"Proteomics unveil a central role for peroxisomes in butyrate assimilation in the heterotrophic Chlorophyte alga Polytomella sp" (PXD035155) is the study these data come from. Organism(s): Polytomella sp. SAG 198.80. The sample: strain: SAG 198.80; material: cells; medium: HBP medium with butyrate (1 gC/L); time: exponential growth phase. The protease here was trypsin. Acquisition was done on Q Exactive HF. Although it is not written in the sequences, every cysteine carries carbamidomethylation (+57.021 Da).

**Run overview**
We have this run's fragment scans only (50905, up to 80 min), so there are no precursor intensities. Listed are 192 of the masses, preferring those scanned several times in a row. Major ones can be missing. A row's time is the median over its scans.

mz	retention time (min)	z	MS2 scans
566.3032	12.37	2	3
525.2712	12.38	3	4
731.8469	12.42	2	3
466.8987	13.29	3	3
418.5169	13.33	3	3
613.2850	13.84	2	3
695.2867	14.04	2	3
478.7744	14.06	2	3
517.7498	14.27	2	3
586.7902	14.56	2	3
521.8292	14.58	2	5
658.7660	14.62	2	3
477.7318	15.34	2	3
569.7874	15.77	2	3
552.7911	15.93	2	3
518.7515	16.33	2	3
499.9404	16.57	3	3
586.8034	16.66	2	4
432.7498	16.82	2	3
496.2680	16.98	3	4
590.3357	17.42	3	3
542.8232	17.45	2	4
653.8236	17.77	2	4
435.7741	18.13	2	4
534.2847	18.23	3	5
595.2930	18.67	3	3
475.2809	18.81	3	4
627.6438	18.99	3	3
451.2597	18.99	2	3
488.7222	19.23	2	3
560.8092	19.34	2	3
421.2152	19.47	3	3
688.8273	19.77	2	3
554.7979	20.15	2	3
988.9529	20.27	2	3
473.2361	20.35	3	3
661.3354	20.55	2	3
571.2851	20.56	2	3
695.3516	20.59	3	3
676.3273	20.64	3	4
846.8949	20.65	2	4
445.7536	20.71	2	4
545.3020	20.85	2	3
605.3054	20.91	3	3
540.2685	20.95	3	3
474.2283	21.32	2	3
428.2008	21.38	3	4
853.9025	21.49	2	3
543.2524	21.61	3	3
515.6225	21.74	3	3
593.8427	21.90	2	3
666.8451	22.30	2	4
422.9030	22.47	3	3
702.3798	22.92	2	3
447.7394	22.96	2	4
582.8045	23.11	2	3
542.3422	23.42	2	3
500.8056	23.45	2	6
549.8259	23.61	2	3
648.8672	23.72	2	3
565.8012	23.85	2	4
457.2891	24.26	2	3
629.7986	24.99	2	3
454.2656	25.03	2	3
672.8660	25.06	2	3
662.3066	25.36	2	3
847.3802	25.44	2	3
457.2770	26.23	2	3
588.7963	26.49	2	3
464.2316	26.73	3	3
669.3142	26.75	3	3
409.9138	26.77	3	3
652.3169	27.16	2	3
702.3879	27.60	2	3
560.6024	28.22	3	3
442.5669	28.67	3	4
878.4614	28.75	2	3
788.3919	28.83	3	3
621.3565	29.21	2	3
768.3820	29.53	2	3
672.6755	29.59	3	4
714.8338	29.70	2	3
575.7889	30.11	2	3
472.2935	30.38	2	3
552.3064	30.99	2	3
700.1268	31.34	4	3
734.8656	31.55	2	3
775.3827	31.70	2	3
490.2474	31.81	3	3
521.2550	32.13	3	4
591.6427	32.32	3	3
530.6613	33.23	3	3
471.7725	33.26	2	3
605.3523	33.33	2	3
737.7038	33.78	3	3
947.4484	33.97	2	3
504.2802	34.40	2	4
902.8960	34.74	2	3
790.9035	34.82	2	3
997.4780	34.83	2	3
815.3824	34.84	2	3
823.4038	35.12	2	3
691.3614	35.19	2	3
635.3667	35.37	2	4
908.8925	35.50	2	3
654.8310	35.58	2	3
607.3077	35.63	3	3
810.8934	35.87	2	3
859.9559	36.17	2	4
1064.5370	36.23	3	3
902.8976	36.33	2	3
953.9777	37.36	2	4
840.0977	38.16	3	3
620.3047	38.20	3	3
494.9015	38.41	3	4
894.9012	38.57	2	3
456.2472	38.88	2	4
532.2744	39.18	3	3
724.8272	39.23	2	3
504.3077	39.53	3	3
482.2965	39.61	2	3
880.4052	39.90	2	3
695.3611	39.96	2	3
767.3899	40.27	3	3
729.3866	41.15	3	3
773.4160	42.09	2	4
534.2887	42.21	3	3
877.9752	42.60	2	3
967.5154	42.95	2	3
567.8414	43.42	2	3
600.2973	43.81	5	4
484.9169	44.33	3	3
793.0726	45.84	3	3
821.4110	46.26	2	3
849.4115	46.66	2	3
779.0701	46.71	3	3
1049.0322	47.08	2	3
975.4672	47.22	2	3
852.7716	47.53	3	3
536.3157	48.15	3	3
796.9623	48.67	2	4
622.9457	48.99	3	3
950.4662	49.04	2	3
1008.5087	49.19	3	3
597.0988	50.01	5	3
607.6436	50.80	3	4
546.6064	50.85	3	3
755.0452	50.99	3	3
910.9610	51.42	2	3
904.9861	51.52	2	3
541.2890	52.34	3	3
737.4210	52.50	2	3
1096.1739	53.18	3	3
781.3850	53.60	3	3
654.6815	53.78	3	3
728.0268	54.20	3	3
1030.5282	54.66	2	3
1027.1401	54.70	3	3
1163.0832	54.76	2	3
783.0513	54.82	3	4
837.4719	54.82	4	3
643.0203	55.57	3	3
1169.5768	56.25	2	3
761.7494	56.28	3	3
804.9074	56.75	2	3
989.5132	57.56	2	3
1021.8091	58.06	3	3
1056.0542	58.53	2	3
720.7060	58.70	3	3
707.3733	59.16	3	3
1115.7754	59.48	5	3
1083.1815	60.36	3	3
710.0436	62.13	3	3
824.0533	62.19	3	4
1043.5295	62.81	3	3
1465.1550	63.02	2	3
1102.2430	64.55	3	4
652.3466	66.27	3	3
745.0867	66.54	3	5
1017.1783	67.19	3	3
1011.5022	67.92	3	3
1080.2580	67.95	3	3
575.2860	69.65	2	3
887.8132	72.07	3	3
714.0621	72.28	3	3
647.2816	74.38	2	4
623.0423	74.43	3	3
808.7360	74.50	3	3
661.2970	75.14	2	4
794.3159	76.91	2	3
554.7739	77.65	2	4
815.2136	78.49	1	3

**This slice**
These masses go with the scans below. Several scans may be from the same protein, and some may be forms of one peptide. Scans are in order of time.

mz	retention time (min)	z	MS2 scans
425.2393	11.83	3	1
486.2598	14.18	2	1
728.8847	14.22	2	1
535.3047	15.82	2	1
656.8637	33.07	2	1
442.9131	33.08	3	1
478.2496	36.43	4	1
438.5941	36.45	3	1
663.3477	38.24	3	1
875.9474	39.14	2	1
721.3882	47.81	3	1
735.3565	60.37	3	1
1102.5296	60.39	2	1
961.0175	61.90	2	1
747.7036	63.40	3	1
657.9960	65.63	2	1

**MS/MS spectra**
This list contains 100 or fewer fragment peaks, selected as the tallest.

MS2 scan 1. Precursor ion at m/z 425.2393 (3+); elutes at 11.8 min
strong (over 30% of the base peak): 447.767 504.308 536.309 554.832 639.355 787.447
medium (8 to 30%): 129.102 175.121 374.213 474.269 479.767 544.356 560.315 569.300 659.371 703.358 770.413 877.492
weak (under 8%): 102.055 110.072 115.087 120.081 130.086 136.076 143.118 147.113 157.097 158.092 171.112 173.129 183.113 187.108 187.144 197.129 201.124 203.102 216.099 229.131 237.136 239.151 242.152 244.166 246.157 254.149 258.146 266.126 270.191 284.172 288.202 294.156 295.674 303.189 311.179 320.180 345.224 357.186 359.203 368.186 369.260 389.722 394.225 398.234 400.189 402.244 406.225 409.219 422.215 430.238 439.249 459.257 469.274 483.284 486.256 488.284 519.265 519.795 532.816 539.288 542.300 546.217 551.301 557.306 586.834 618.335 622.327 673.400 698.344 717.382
Candidate: TTIVRPGM[Oxidation]LNR (0.90)
Protein: NAD(P)-binding domain-containing protein (PPAR00522_LOCUS13218, A0A7S0YM91, Polytomella parva)
Assignments: 175.121 (y(1)), 402.244 (y(3)), 703.358 (y(6)), 430.238 (y(7)²⁺), 479.767 (y(8)²⁺), 320.180 (y(8)³⁺), 536.309 (y(9)²⁺), 586.834 (y(10)²⁺), 203.102 (b(2)), 158.092 (y(1)-NH3), 639.355 (y(6)-CH4SO), 398.234 (y(7)-CH4SO²⁺), 447.767 (y(8)-CH4SO²⁺), 504.308 (y(9)-CH4SO²⁺), 554.832 (y(10)-CH4SO²⁺)

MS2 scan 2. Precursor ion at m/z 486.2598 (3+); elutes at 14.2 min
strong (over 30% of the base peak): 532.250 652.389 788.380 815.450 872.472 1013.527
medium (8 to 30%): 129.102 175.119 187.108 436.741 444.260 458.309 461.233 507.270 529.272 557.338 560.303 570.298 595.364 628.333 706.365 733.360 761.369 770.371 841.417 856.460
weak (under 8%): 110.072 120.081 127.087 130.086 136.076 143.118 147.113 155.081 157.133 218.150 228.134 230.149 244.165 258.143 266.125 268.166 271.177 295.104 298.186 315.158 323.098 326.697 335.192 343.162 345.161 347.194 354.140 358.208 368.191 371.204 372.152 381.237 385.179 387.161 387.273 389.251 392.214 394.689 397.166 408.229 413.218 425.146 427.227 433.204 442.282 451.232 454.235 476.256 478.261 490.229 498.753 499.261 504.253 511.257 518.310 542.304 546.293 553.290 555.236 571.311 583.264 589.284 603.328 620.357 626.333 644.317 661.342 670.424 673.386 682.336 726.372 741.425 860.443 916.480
Candidate: DVTKPQDIVNAEK (0.99)
Protein: Imidazole glycerol phosphate synthase hisHF (PPAR00522_LOCUS16268, A0A7S0V8H8, Polytomella parva)
Assignments: 147.113 (y(1)), 347.194 (y(3)), 461.233 (y(4)), 560.303 (y(5)), 673.386 (y(6)), 916.480 (y(8)), 1013.527 (y(9)), 507.270 (y(9)²⁺), 571.311 (y(10)²⁺), 129.102 (y(1)-H2O), 130.086 (y(1)-NH3), 258.143 (y(2)-H2O), 542.304 (y(5)-H2O), 498.753 (y(9)-NH3²⁺), 427.227 (b(4)-NH3), 187.108 (a(2))

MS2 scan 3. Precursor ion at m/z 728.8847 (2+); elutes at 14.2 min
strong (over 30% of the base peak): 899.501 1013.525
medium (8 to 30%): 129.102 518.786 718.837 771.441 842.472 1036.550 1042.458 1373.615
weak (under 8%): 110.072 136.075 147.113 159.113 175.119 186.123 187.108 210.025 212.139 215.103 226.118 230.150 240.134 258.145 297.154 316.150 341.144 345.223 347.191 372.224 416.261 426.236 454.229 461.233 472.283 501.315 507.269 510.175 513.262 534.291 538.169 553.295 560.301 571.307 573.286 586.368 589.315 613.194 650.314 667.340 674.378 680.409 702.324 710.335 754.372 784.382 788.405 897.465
Same neutral mass as scan 2, at another charge and at about the same time. Shared peaks include scan 2's y(1), y(3), y(4), y(5), y(9), y(9)²⁺ and y(10)²⁺.
Candidate: DVTKPQDIVNAEK (0.99)
Protein: Imidazole glycerol phosphate synthase hisHF (PPAR00522_LOCUS16268, A0A7S0V8H8, Polytomella parva)
Assignments: 147.113 (y(1)), 347.191 (y(3)), 461.233 (y(4)), 560.301 (y(5)), 788.405 (y(7)), 1013.525 (y(9)), 507.269 (y(9)²⁺), 571.307 (y(10)²⁺), 215.103 (b(2)), 316.150 (b(3)), 784.382 (b(7)), 897.465 (b(8)), 129.102 (y(1)-H2O), 258.145 (y(2)-H2O), 426.236 (b(4)-H2O), 187.108 (a(2)), 341.144 (int PQD), 454.229 (int PQDI), 553.295 (int PQDIV), 667.340 (int PQDIVN)

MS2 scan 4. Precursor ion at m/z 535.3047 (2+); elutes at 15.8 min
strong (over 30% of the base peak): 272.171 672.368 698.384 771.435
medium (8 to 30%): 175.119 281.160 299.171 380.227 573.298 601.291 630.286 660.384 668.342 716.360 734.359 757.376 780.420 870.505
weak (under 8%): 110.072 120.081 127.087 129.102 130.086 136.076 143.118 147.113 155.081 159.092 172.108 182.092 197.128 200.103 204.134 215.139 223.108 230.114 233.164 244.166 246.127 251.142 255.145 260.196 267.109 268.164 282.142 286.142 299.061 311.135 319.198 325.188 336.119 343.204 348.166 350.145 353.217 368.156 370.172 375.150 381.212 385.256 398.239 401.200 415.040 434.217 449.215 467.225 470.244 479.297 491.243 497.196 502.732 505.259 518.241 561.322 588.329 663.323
Candidate: QAVVVSVDPR (0.99)
Protein: Imidazole glycerol phosphate synthase hisHF (PPAR00522_LOCUS16268, A0A7S0V8H8, Polytomella parva)
Assignments: 175.119 (y(1)), 272.171 (y(2)), 573.298 (y(5)), 672.368 (y(6)), 771.435 (y(7)), 870.505 (y(8)), 200.103 (b(2)), 299.171 (b(3)), 398.239 (b(4)), 255.145 (y(2)-NH3), 370.172 (y(3)-NH3), 182.092 (b(2)-H2O), 281.160 (b(3)-H2O), 282.142 (b(3)-NH3), 380.227 (b(4)-H2O), 381.212 (b(4)-NH3), 479.297 (b(5)-H2O), 780.420 (b(8)-H2O), 172.108 (a(2)), 401.200 (int VSVD)

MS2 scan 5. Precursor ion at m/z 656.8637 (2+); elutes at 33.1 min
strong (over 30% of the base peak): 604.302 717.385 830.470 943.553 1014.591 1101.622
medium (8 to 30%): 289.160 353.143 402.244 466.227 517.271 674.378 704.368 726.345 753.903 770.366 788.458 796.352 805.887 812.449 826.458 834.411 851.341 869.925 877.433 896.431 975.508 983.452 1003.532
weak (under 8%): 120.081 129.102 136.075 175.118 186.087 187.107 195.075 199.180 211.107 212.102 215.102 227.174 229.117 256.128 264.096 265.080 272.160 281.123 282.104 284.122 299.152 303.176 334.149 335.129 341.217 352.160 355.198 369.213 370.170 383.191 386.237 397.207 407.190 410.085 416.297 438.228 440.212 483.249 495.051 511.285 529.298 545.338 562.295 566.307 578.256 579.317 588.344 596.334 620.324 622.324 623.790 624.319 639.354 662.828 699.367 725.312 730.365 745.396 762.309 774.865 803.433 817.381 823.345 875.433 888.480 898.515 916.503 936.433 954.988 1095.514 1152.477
Candidate: NPSALLLSDVGAR (0.99)
Protein: Imidazole glycerol phosphate synthase hisHF (PPAR00522_LOCUS16268, A0A7S0V8H8, Polytomella parva)
Assignments: 175.118 (y(1)), 303.176 (y(3)), 402.244 (y(4)), 517.271 (y(5)), 604.302 (y(6)), 717.385 (y(7)), 830.470 (y(8)), 943.553 (y(9)), 1014.591 (y(10)), 1101.622 (y(11)), 212.102 (b(2)), 370.170 (b(4)), 483.249 (b(5)), 596.334 (b(6)), 195.075 (b(2)-NH3), 281.123 (b(3)-H2O), 282.104 (b(3)-NH3), 352.160 (b(4)-H2O), 353.143 (b(4)-NH3), 466.227 (b(5)-NH3), 187.107 (int DV-CO), 199.180 (int LL-CO), 215.102 (int DV), 227.174 (int LL), 256.128 (int PSA), 272.160 (int SAL), 369.213 (int PSAL)

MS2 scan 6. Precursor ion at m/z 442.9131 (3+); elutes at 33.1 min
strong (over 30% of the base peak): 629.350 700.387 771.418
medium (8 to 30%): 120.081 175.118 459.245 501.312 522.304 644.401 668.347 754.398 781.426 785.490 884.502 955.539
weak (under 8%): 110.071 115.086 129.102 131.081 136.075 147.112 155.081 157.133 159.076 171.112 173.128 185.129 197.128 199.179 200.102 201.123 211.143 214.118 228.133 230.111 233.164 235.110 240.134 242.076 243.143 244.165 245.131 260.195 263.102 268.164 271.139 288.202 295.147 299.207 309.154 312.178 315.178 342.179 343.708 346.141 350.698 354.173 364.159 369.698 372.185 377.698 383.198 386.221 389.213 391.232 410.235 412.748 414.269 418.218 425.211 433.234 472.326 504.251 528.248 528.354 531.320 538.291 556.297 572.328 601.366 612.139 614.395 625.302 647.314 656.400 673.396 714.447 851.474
Candidate: TGAAAALAAGIFHR (0.99)
Protein: Imidazole glycerol phosphate synthase hisHF (PPAR00522_LOCUS16268, A0A7S0V8H8, Polytomella parva)
Assignments: 175.118 (y(1)), 312.178 (y(2)), 459.245 (y(3)), 572.328 (y(4)), 629.350 (y(5)), 315.178 (y(5)²⁺), 700.387 (y(6)), 350.698 (y(6)²⁺), 771.418 (y(7)), 386.221 (y(7)²⁺), 884.502 (y(8)), 955.539 (y(9)), 159.076 (b(2)), 230.111 (b(3)), 372.185 (b(5)), 295.147 (y(2)-NH3), 342.179 (y(6)-NH3²⁺), 754.398 (y(7)-NH3), 377.698 (y(7)-NH3²⁺), 354.173 (b(5)-H2O), 425.211 (b(6)-H2O), 538.291 (b(7)-H2O), 131.081 (a(2)), 157.133 (int AL-CO), 171.112 (int GI), 185.129 (int AL), 200.102 (int GAA), 214.118 (int AAA), 271.139 (int GAAA), 110.071 (imm. H), 120.081 (imm. F)

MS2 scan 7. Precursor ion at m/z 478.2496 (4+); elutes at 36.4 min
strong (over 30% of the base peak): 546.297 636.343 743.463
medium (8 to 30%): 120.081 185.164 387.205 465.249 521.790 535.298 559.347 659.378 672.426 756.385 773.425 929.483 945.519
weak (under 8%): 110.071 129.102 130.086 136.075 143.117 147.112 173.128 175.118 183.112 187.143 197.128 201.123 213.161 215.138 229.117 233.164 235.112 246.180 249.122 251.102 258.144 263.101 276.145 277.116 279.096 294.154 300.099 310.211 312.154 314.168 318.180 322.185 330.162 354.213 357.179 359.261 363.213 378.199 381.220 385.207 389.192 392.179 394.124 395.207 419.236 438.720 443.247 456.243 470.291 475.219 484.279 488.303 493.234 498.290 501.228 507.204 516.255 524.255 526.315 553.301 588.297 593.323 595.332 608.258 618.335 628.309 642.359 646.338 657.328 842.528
Candidate: ITIDYDFLGVHTGPPHK (0.99)
Protein: Ribosomal protein L2 C-terminal domain-containing protein (PPAR00522_LOCUS12827, A0A7S0V433, Polytomella parva)
Assignments: 147.112 (y(1)), 381.220 (y(3)), 535.298 (y(5)), 636.343 (y(6)), 387.205 (y(7)²⁺), 929.483 (y(9)), 465.249 (y(9)²⁺), 521.790 (y(10)²⁺), 595.332 (y(11)²⁺), 215.138 (b(2)), 443.247 (b(4)), 129.102 (y(1)-H2O), 130.086 (y(1)-NH3), 363.213 (y(3)-H2O), 618.335 (y(6)-H2O), 756.385 (y(7)-NH3), 378.199 (y(7)-H2O²⁺), 456.243 (y(9)-H2O²⁺), 197.128 (b(2)-H2O), 310.211 (b(3)-H2O), 588.297 (b(5)-H2O), 187.143 (a(2)), 294.154 (int GVH), 312.154 (int TID-H2O), 318.180 (int FLG), 330.162 (int TID), 389.192 (int GPPH), 392.179 (int IDY), 394.124 (int DYD), 507.204 (int IDYD), 110.071 (imm. H), 120.081 (imm. F), 136.075 (imm. Y)

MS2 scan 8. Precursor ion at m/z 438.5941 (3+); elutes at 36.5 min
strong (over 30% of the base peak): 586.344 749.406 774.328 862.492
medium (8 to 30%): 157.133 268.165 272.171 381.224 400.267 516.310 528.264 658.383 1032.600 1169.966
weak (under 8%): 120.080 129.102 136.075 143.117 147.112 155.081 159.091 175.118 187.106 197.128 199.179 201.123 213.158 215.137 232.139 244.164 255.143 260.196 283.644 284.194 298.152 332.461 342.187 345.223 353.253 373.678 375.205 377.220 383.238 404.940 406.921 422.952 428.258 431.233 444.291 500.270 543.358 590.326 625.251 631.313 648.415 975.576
Candidate: AIPGLIYWKPR (0.99)
Protein: Ribosomal protein L2 C-terminal domain-containing protein (PPAR00522_LOCUS12827, A0A7S0V433, Polytomella parva)
Assignments: 175.118 (y(1)), 272.171 (y(2)), 400.267 (y(3)), 586.344 (y(4)), 749.406 (y(5)), 375.205 (y(5)²⁺), 862.492 (y(6)), 975.576 (y(7)), 1032.600 (y(8)), 377.220 (y(9)³⁺), 255.143 (y(2)-NH3), 383.238 (y(3)-NH3), 157.133 (a(2)), 155.081 (int PG), 268.165 (int IPG), 284.194 (int GLI), 136.075 (imm. Y), 159.091 (imm. W)

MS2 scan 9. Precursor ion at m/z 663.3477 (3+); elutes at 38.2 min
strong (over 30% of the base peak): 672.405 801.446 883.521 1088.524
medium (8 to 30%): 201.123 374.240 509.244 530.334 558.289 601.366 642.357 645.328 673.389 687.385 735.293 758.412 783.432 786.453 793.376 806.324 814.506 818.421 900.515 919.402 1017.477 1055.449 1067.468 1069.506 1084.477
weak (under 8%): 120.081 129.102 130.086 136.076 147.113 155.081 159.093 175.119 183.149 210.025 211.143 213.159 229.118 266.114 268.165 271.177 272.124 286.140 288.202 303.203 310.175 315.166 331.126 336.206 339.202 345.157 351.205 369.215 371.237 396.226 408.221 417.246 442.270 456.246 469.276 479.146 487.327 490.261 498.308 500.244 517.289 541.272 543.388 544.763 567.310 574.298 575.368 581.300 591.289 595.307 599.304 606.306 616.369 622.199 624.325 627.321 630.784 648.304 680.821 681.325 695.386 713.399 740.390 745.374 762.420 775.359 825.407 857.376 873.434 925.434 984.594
Candidate: SGADKVSIGSDAVEAAIELR (0.99)
Protein: Imidazole glycerol phosphate synthase hisHF (PPAR00522_LOCUS16268, A0A7S0V8H8, Polytomella parva)
Assignments: 175.119 (y(1)), 288.202 (y(2)), 417.246 (y(3)), 530.334 (y(4)), 601.366 (y(5)), 672.405 (y(6)), 801.446 (y(7)), 900.515 (y(8)), 331.126 (b(4)), 558.289 (b(6)), 645.328 (b(7)), 758.412 (b(8)), 408.221 (b(9)²⁺), 1017.477 (b(11)), 509.244 (b(11)²⁺), 1088.524 (b(12)), 544.763 (b(12)²⁺), 271.177 (y(2)-NH3), 783.432 (y(7)-H2O), 541.272 (b(6)-NH3), 627.321 (b(7)-H2O), 740.390 (b(8)-H2O), 500.244 (b(11)-H2O²⁺), 201.123 (int SI), 229.118 (int VE), 272.124 (int EAA), 286.140 (int DAV), 315.166 (int ADK)
Apparently also in the isolation window: KSVQMIMTSTPIGAVEGLK (3+), giving 147.113 (y(1)), 574.298 (b(5)), 616.369 (y(6)), 673.389 (y(7)), 687.385 (b(6)), 818.421 (b(7)), 883.521 (y(9))

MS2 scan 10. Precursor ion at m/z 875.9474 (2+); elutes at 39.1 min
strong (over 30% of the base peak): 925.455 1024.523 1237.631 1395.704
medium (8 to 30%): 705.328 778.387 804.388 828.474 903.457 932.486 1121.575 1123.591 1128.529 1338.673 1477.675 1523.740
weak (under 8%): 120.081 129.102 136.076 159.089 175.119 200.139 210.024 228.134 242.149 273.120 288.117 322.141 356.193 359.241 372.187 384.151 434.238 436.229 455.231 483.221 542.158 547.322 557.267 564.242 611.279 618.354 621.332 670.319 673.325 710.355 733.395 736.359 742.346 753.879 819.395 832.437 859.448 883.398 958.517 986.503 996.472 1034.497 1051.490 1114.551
Candidate: NLQGTNVVFCALGTTR (0.99)
Protein: NAD(P)-binding domain-containing protein (PPAR00522_LOCUS13218, A0A7S0YM91, Polytomella parva)
Assignments: 175.119 (y(1)), 434.238 (y(4)), 547.322 (y(5)), 618.354 (y(6)), 778.387 (y(7)), 925.455 (y(8)), 1024.523 (y(9)), 1123.591 (y(10)), 1237.631 (y(11)), 1338.673 (y(12)), 1395.704 (y(13)), 228.134 (b(2)), 356.193 (b(3)), 753.879 (y(14)-NH3²⁺), 611.279 (b(6)-NH3), 200.139 (a(2)), 242.149 (int LQ), 273.120 (int GTN), 372.187 (int GTNV), 120.081 (imm. F)

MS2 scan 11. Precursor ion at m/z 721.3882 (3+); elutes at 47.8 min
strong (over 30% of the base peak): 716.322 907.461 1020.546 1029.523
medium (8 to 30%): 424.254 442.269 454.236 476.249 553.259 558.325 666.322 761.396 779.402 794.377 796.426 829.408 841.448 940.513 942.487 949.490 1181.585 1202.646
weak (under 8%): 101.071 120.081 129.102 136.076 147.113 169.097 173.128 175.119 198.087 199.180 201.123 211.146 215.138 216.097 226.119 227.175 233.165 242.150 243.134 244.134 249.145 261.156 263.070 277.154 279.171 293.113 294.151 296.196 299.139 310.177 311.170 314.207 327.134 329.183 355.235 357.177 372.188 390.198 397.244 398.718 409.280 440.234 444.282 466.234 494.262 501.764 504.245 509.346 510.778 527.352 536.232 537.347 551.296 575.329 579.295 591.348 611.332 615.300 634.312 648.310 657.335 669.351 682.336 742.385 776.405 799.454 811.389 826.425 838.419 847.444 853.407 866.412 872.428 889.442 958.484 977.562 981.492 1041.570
Candidate: IEQAHSLQIISLLYYENK (0.99)
Protein: Uncharacterized protein (PPAR00522_LOCUS14485, A0A7S0VCA6, Polytomella parva)
Assignments: 147.113 (y(1)), 261.156 (y(2)), 390.198 (y(3)), 553.259 (y(4)), 716.322 (y(5)), 829.408 (y(6)), 942.487 (y(7)), 1029.523 (y(8)), 243.134 (b(2)), 579.295 (b(5)), 666.322 (b(6)), 779.402 (b(7)), 907.461 (b(8)), 454.236 (b(8)²⁺), 1020.546 (b(9)), 510.778 (b(9)²⁺), 129.102 (y(1)-H2O), 372.188 (y(3)-H2O), 536.232 (y(4)-NH3), 811.389 (y(6)-H2O), 648.310 (b(6)-H2O), 761.396 (b(7)-H2O), 889.442 (b(8)-H2O), 1202.646 (b(11)-H2O), 215.138 (a(2)), 551.296 (a(5)), 173.128 (int SL-CO), 199.180 (int II-CO), 201.123 (int SL), 227.175 (int II), 242.150 (int LQ), 277.154 (int LY), 293.113 (int YE), 296.196 (int IIS-H2O), 299.139 (int YY-CO), 311.170 (int SLQ-H2O), 314.207 (int IIS), 327.134 (int YY), 329.183 (int SLQ), 355.235 (int LQI), 442.269 (int SLQI), 101.071 (imm. Q), 136.076 (imm. Y)

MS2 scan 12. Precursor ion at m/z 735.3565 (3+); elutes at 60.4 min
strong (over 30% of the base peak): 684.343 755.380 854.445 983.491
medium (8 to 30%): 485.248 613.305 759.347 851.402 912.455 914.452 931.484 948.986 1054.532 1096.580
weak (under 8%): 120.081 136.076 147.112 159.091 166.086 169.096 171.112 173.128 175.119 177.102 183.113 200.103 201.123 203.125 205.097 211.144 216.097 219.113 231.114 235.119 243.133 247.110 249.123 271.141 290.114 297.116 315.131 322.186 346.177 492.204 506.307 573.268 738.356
Candidate: GFTDANGISSSALEVAAQYFR (0.99)
Protein: Imidazole glycerol phosphate synthase hisHF (PPAR00522_LOCUS16268, A0A7S0V8H8, Polytomella parva)
Assignments: 175.119 (y(1)), 322.186 (y(2)), 485.248 (y(3)), 613.305 (y(4)), 684.343 (y(5)), 755.380 (y(6)), 854.445 (y(7)), 983.491 (y(8)), 1096.580 (y(9)), 205.097 (b(2)), 492.204 (b(5)), 738.356 (y(6)-NH3), 177.102 (a(2)), 171.112 (int GI), 173.128 (int IS-CO), 183.113 (int IS-H2O), 200.103 (int AQ), 201.123 (int IS), 231.114 (int FT-H2O), 243.133 (int LE), 249.123 (int FT), 271.141 (int AAQ), 120.081 (imm. F), 136.076 (imm. Y)

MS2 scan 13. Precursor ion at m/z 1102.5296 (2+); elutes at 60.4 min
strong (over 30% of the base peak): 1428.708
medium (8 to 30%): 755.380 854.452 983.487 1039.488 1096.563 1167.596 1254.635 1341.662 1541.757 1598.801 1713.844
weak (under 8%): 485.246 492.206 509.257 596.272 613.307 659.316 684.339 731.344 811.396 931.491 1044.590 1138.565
Same neutral mass as scan 12, in a different charge state and at about the same time. Shared peaks include that scan's b(5), y(3), y(4), y(5), y(6), y(7), y(8) and y(9).
Candidate: GFTDANGISSSALEVAAQYFR (0.99)
Protein: Imidazole glycerol phosphate synthase hisHF (PPAR00522_LOCUS16268, A0A7S0V8H8, Polytomella parva)
Assignments: 485.246 (y(3)), 613.307 (y(4)), 684.339 (y(5)), 755.380 (y(6)), 854.452 (y(7)), 983.487 (y(8)), 1096.563 (y(9)), 1167.596 (y(10)), 1254.635 (y(11)), 1341.662 (y(12)), 1428.708 (y(13)), 1541.757 (y(14)), 1598.801 (y(15)), 492.206 (b(5)), 596.272 (y(4)-NH3)

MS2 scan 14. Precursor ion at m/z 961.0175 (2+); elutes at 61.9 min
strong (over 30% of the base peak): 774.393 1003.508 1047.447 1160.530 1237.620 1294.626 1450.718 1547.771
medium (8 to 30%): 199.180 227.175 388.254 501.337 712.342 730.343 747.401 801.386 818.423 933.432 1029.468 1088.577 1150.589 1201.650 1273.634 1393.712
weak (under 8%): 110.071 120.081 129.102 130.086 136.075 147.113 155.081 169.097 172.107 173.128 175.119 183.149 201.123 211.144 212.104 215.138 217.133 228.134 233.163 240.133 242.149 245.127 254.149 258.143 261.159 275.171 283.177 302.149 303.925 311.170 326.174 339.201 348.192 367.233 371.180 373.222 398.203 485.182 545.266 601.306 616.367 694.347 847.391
Candidate: LIFPGVGSFGQAMDILQK (0.99)
Protein: Imidazole glycerol phosphate synthase hisHF (PPAR00522_LOCUS16268, A0A7S0V8H8, Polytomella parva)
Assignments: 147.113 (y(1)), 275.171 (y(2)), 388.254 (y(3)), 501.337 (y(4)), 616.367 (y(5)), 747.401 (y(6)), 1003.508 (y(9)), 1150.589 (y(10)), 1237.620 (y(11)), 1294.626 (y(12)), 1393.712 (y(13)), 1450.718 (y(14)), 1547.771 (y(15)), 774.393 (y(15)²⁺), 227.175 (b(2)), 129.102 (y(1)-H2O), 130.086 (y(1)-NH3), 258.143 (y(2)-NH3), 199.180 (a(2)), 155.081 (int PG), 217.133 (int FP-CO), 233.163 (int IF-CO), 242.149 (int LQ), 245.127 (int FP), 254.149 (int PGV), 261.159 (int IF), 302.149 (int FPG), 311.170 (int PGVG), 398.203 (int PGVGS), 545.266 (int PGVGSF), 120.081 (imm. F)

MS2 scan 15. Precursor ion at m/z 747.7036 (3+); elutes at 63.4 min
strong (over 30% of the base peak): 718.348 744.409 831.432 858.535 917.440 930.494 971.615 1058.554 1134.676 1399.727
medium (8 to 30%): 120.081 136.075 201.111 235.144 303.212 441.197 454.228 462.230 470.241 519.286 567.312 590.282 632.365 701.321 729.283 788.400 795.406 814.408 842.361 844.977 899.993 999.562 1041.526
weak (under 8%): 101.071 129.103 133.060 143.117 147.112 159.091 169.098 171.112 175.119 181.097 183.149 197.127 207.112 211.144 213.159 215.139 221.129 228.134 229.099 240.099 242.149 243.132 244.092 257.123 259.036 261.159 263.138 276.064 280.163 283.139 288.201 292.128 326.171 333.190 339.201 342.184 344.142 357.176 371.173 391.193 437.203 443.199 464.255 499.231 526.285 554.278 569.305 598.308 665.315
Candidate: DCPLQDLPMIQVLQQASER (0.99)
Protein: Imidazole glycerol phosphate synthase hisHF (PPAR00522_LOCUS16268, A0A7S0V8H8, Polytomella parva)
Assignments: 175.119 (y(1)), 391.193 (y(3)), 462.230 (y(4)), 590.282 (y(5)), 718.348 (y(6)), 831.432 (y(7)), 930.494 (y(8)), 1058.554 (y(9)), 1399.727 (y(12)), 276.064 (b(2)), 729.283 (b(6)), 842.361 (b(7)), 701.321 (y(6)-NH3), 814.408 (y(7)-NH3), 1041.526 (y(9)-NH3), 183.149 (int PL-CO), 211.144 (int PL), 213.159 (int VL), 228.134 (int QV), 229.099 (int PM), 242.149 (int LQ), 244.092 (int QD), 257.123 (int QQ), 326.171 (int DLP), 339.201 (int PLQ), 342.184 (int LPM), 357.176 (int LQD), 371.173 (int CPL), 454.228 (int PLQD), 470.241 (int PMIQ), 499.231 (int CPLQ), 567.312 (int PLQDL), 569.305 (int PMIQV), 101.071 (imm. Q)

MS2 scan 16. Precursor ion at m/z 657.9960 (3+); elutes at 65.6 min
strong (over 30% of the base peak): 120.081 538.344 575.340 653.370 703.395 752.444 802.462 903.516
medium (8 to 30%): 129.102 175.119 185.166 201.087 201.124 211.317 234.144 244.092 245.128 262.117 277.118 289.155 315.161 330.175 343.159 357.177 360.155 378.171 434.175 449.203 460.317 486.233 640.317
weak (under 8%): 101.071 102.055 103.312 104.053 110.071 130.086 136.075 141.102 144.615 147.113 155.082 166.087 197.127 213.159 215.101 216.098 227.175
Candidate: AEFETVMFNTVQDLLSK (0.98)
Protein: FAE domain-containing protein (PPAR00522_LOCUS4824, A0A7S0USZ2, Polytomella parva)
Assignments: 147.113 (y(1)), 234.144 (y(2)), 460.317 (y(4)), 575.340 (y(5)), 703.395 (y(6)), 802.462 (y(7)), 903.516 (y(8)), 201.087 (b(2)), 129.102 (y(1)-H2O), 130.086 (y(1)-NH3), 201.124 (int TV), 216.098 (int NT), 227.175 (int LL), 244.092 (int QD), 262.117 (int FN), 277.118 (int EF), 343.159 (int VQD), 357.177 (int QDL), 101.071 (imm. Q), 102.055 (imm. E), 104.053 (imm. M), 120.081 (imm. F)

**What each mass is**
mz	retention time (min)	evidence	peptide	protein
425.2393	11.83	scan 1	TTIVRPGM[Oxidation]LNR	NAD(P)-binding domain-containing protein (A0A7S0YM91)
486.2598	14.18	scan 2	DVTKPQDIVNAEK	Imidazole glycerol phosphate synthase hisHF (A0A7S0V8H8)
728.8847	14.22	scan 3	DVTKPQDIVNAEK	Imidazole glycerol phosphate synthase hisHF (A0A7S0V8H8)
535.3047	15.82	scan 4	QAVVVSVDPR	Imidazole glycerol phosphate synthase hisHF (A0A7S0V8H8)
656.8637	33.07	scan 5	NPSALLLSDVGAR	Imidazole glycerol phosphate synthase hisHF (A0A7S0V8H8)
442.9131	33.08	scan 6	TGAAAALAAGIFHR	Imidazole glycerol phosphate synthase hisHF (A0A7S0V8H8)
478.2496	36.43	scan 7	ITIDYDFLGVHTGPPHK	Ribosomal protein L2 C-terminal domain-containing protein (A0A7S0V433)
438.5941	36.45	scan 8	AIPGLIYWKPR	Ribosomal protein L2 C-terminal domain-containing protein (A0A7S0V433)
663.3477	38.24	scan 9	SGADKVSIGSDAVEAAIELR	Imidazole glycerol phosphate synthase hisHF (A0A7S0V8H8)
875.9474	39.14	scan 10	NLQGTNVVFCALGTTR	NAD(P)-binding domain-containing protein (A0A7S0YM91)
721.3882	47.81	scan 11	IEQAHSLQIISLLYYENK	Uncharacterized protein (A0A7S0VCA6)
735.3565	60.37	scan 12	GFTDANGISSSALEVAAQYFR	Imidazole glycerol phosphate synthase hisHF (A0A7S0V8H8)
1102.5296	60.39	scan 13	GFTDANGISSSALEVAAQYFR	Imidazole glycerol phosphate synthase hisHF (A0A7S0V8H8)
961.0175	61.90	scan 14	LIFPGVGSFGQAMDILQK	Imidazole glycerol phosphate synthase hisHF (A0A7S0V8H8)
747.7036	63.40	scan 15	DCPLQDLPMIQVLQQASER	Imidazole glycerol phosphate synthase hisHF (A0A7S0V8H8)
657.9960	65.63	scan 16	AEFETVMFNTVQDLLSK	FAE domain-containing protein (A0A7S0USZ2)

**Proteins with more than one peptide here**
- Scans 1 and 10: 2 peptides of NAD(P)-binding domain-containing protein (PPAR00522_LOCUS13218, A0A7S0YM91, Polytomella parva). These scans cover residues 67-82 and 158-168 of its 229 residues.
- Scans 2, 3, 4, 5, 6, 9, 12, 13, 14 and 15: 8 peptides of Imidazole glycerol phosphate synthase hisHF (PPAR00522_LOCUS16268, A0A7S0V8H8, Polytomella parva). These scans cover residues 68-98, 168-180, 333-351, 364-404, 426-435 and 544-557 of its 580 residues.
- Scans 7 and 8: 2 peptides of Ribosomal protein L2 C-terminal domain-containing protein (PPAR00522_LOCUS12827, A0A7S0V433, Polytomella parva). These scans cover residues 68-78 and 86-102 of its 382 residues.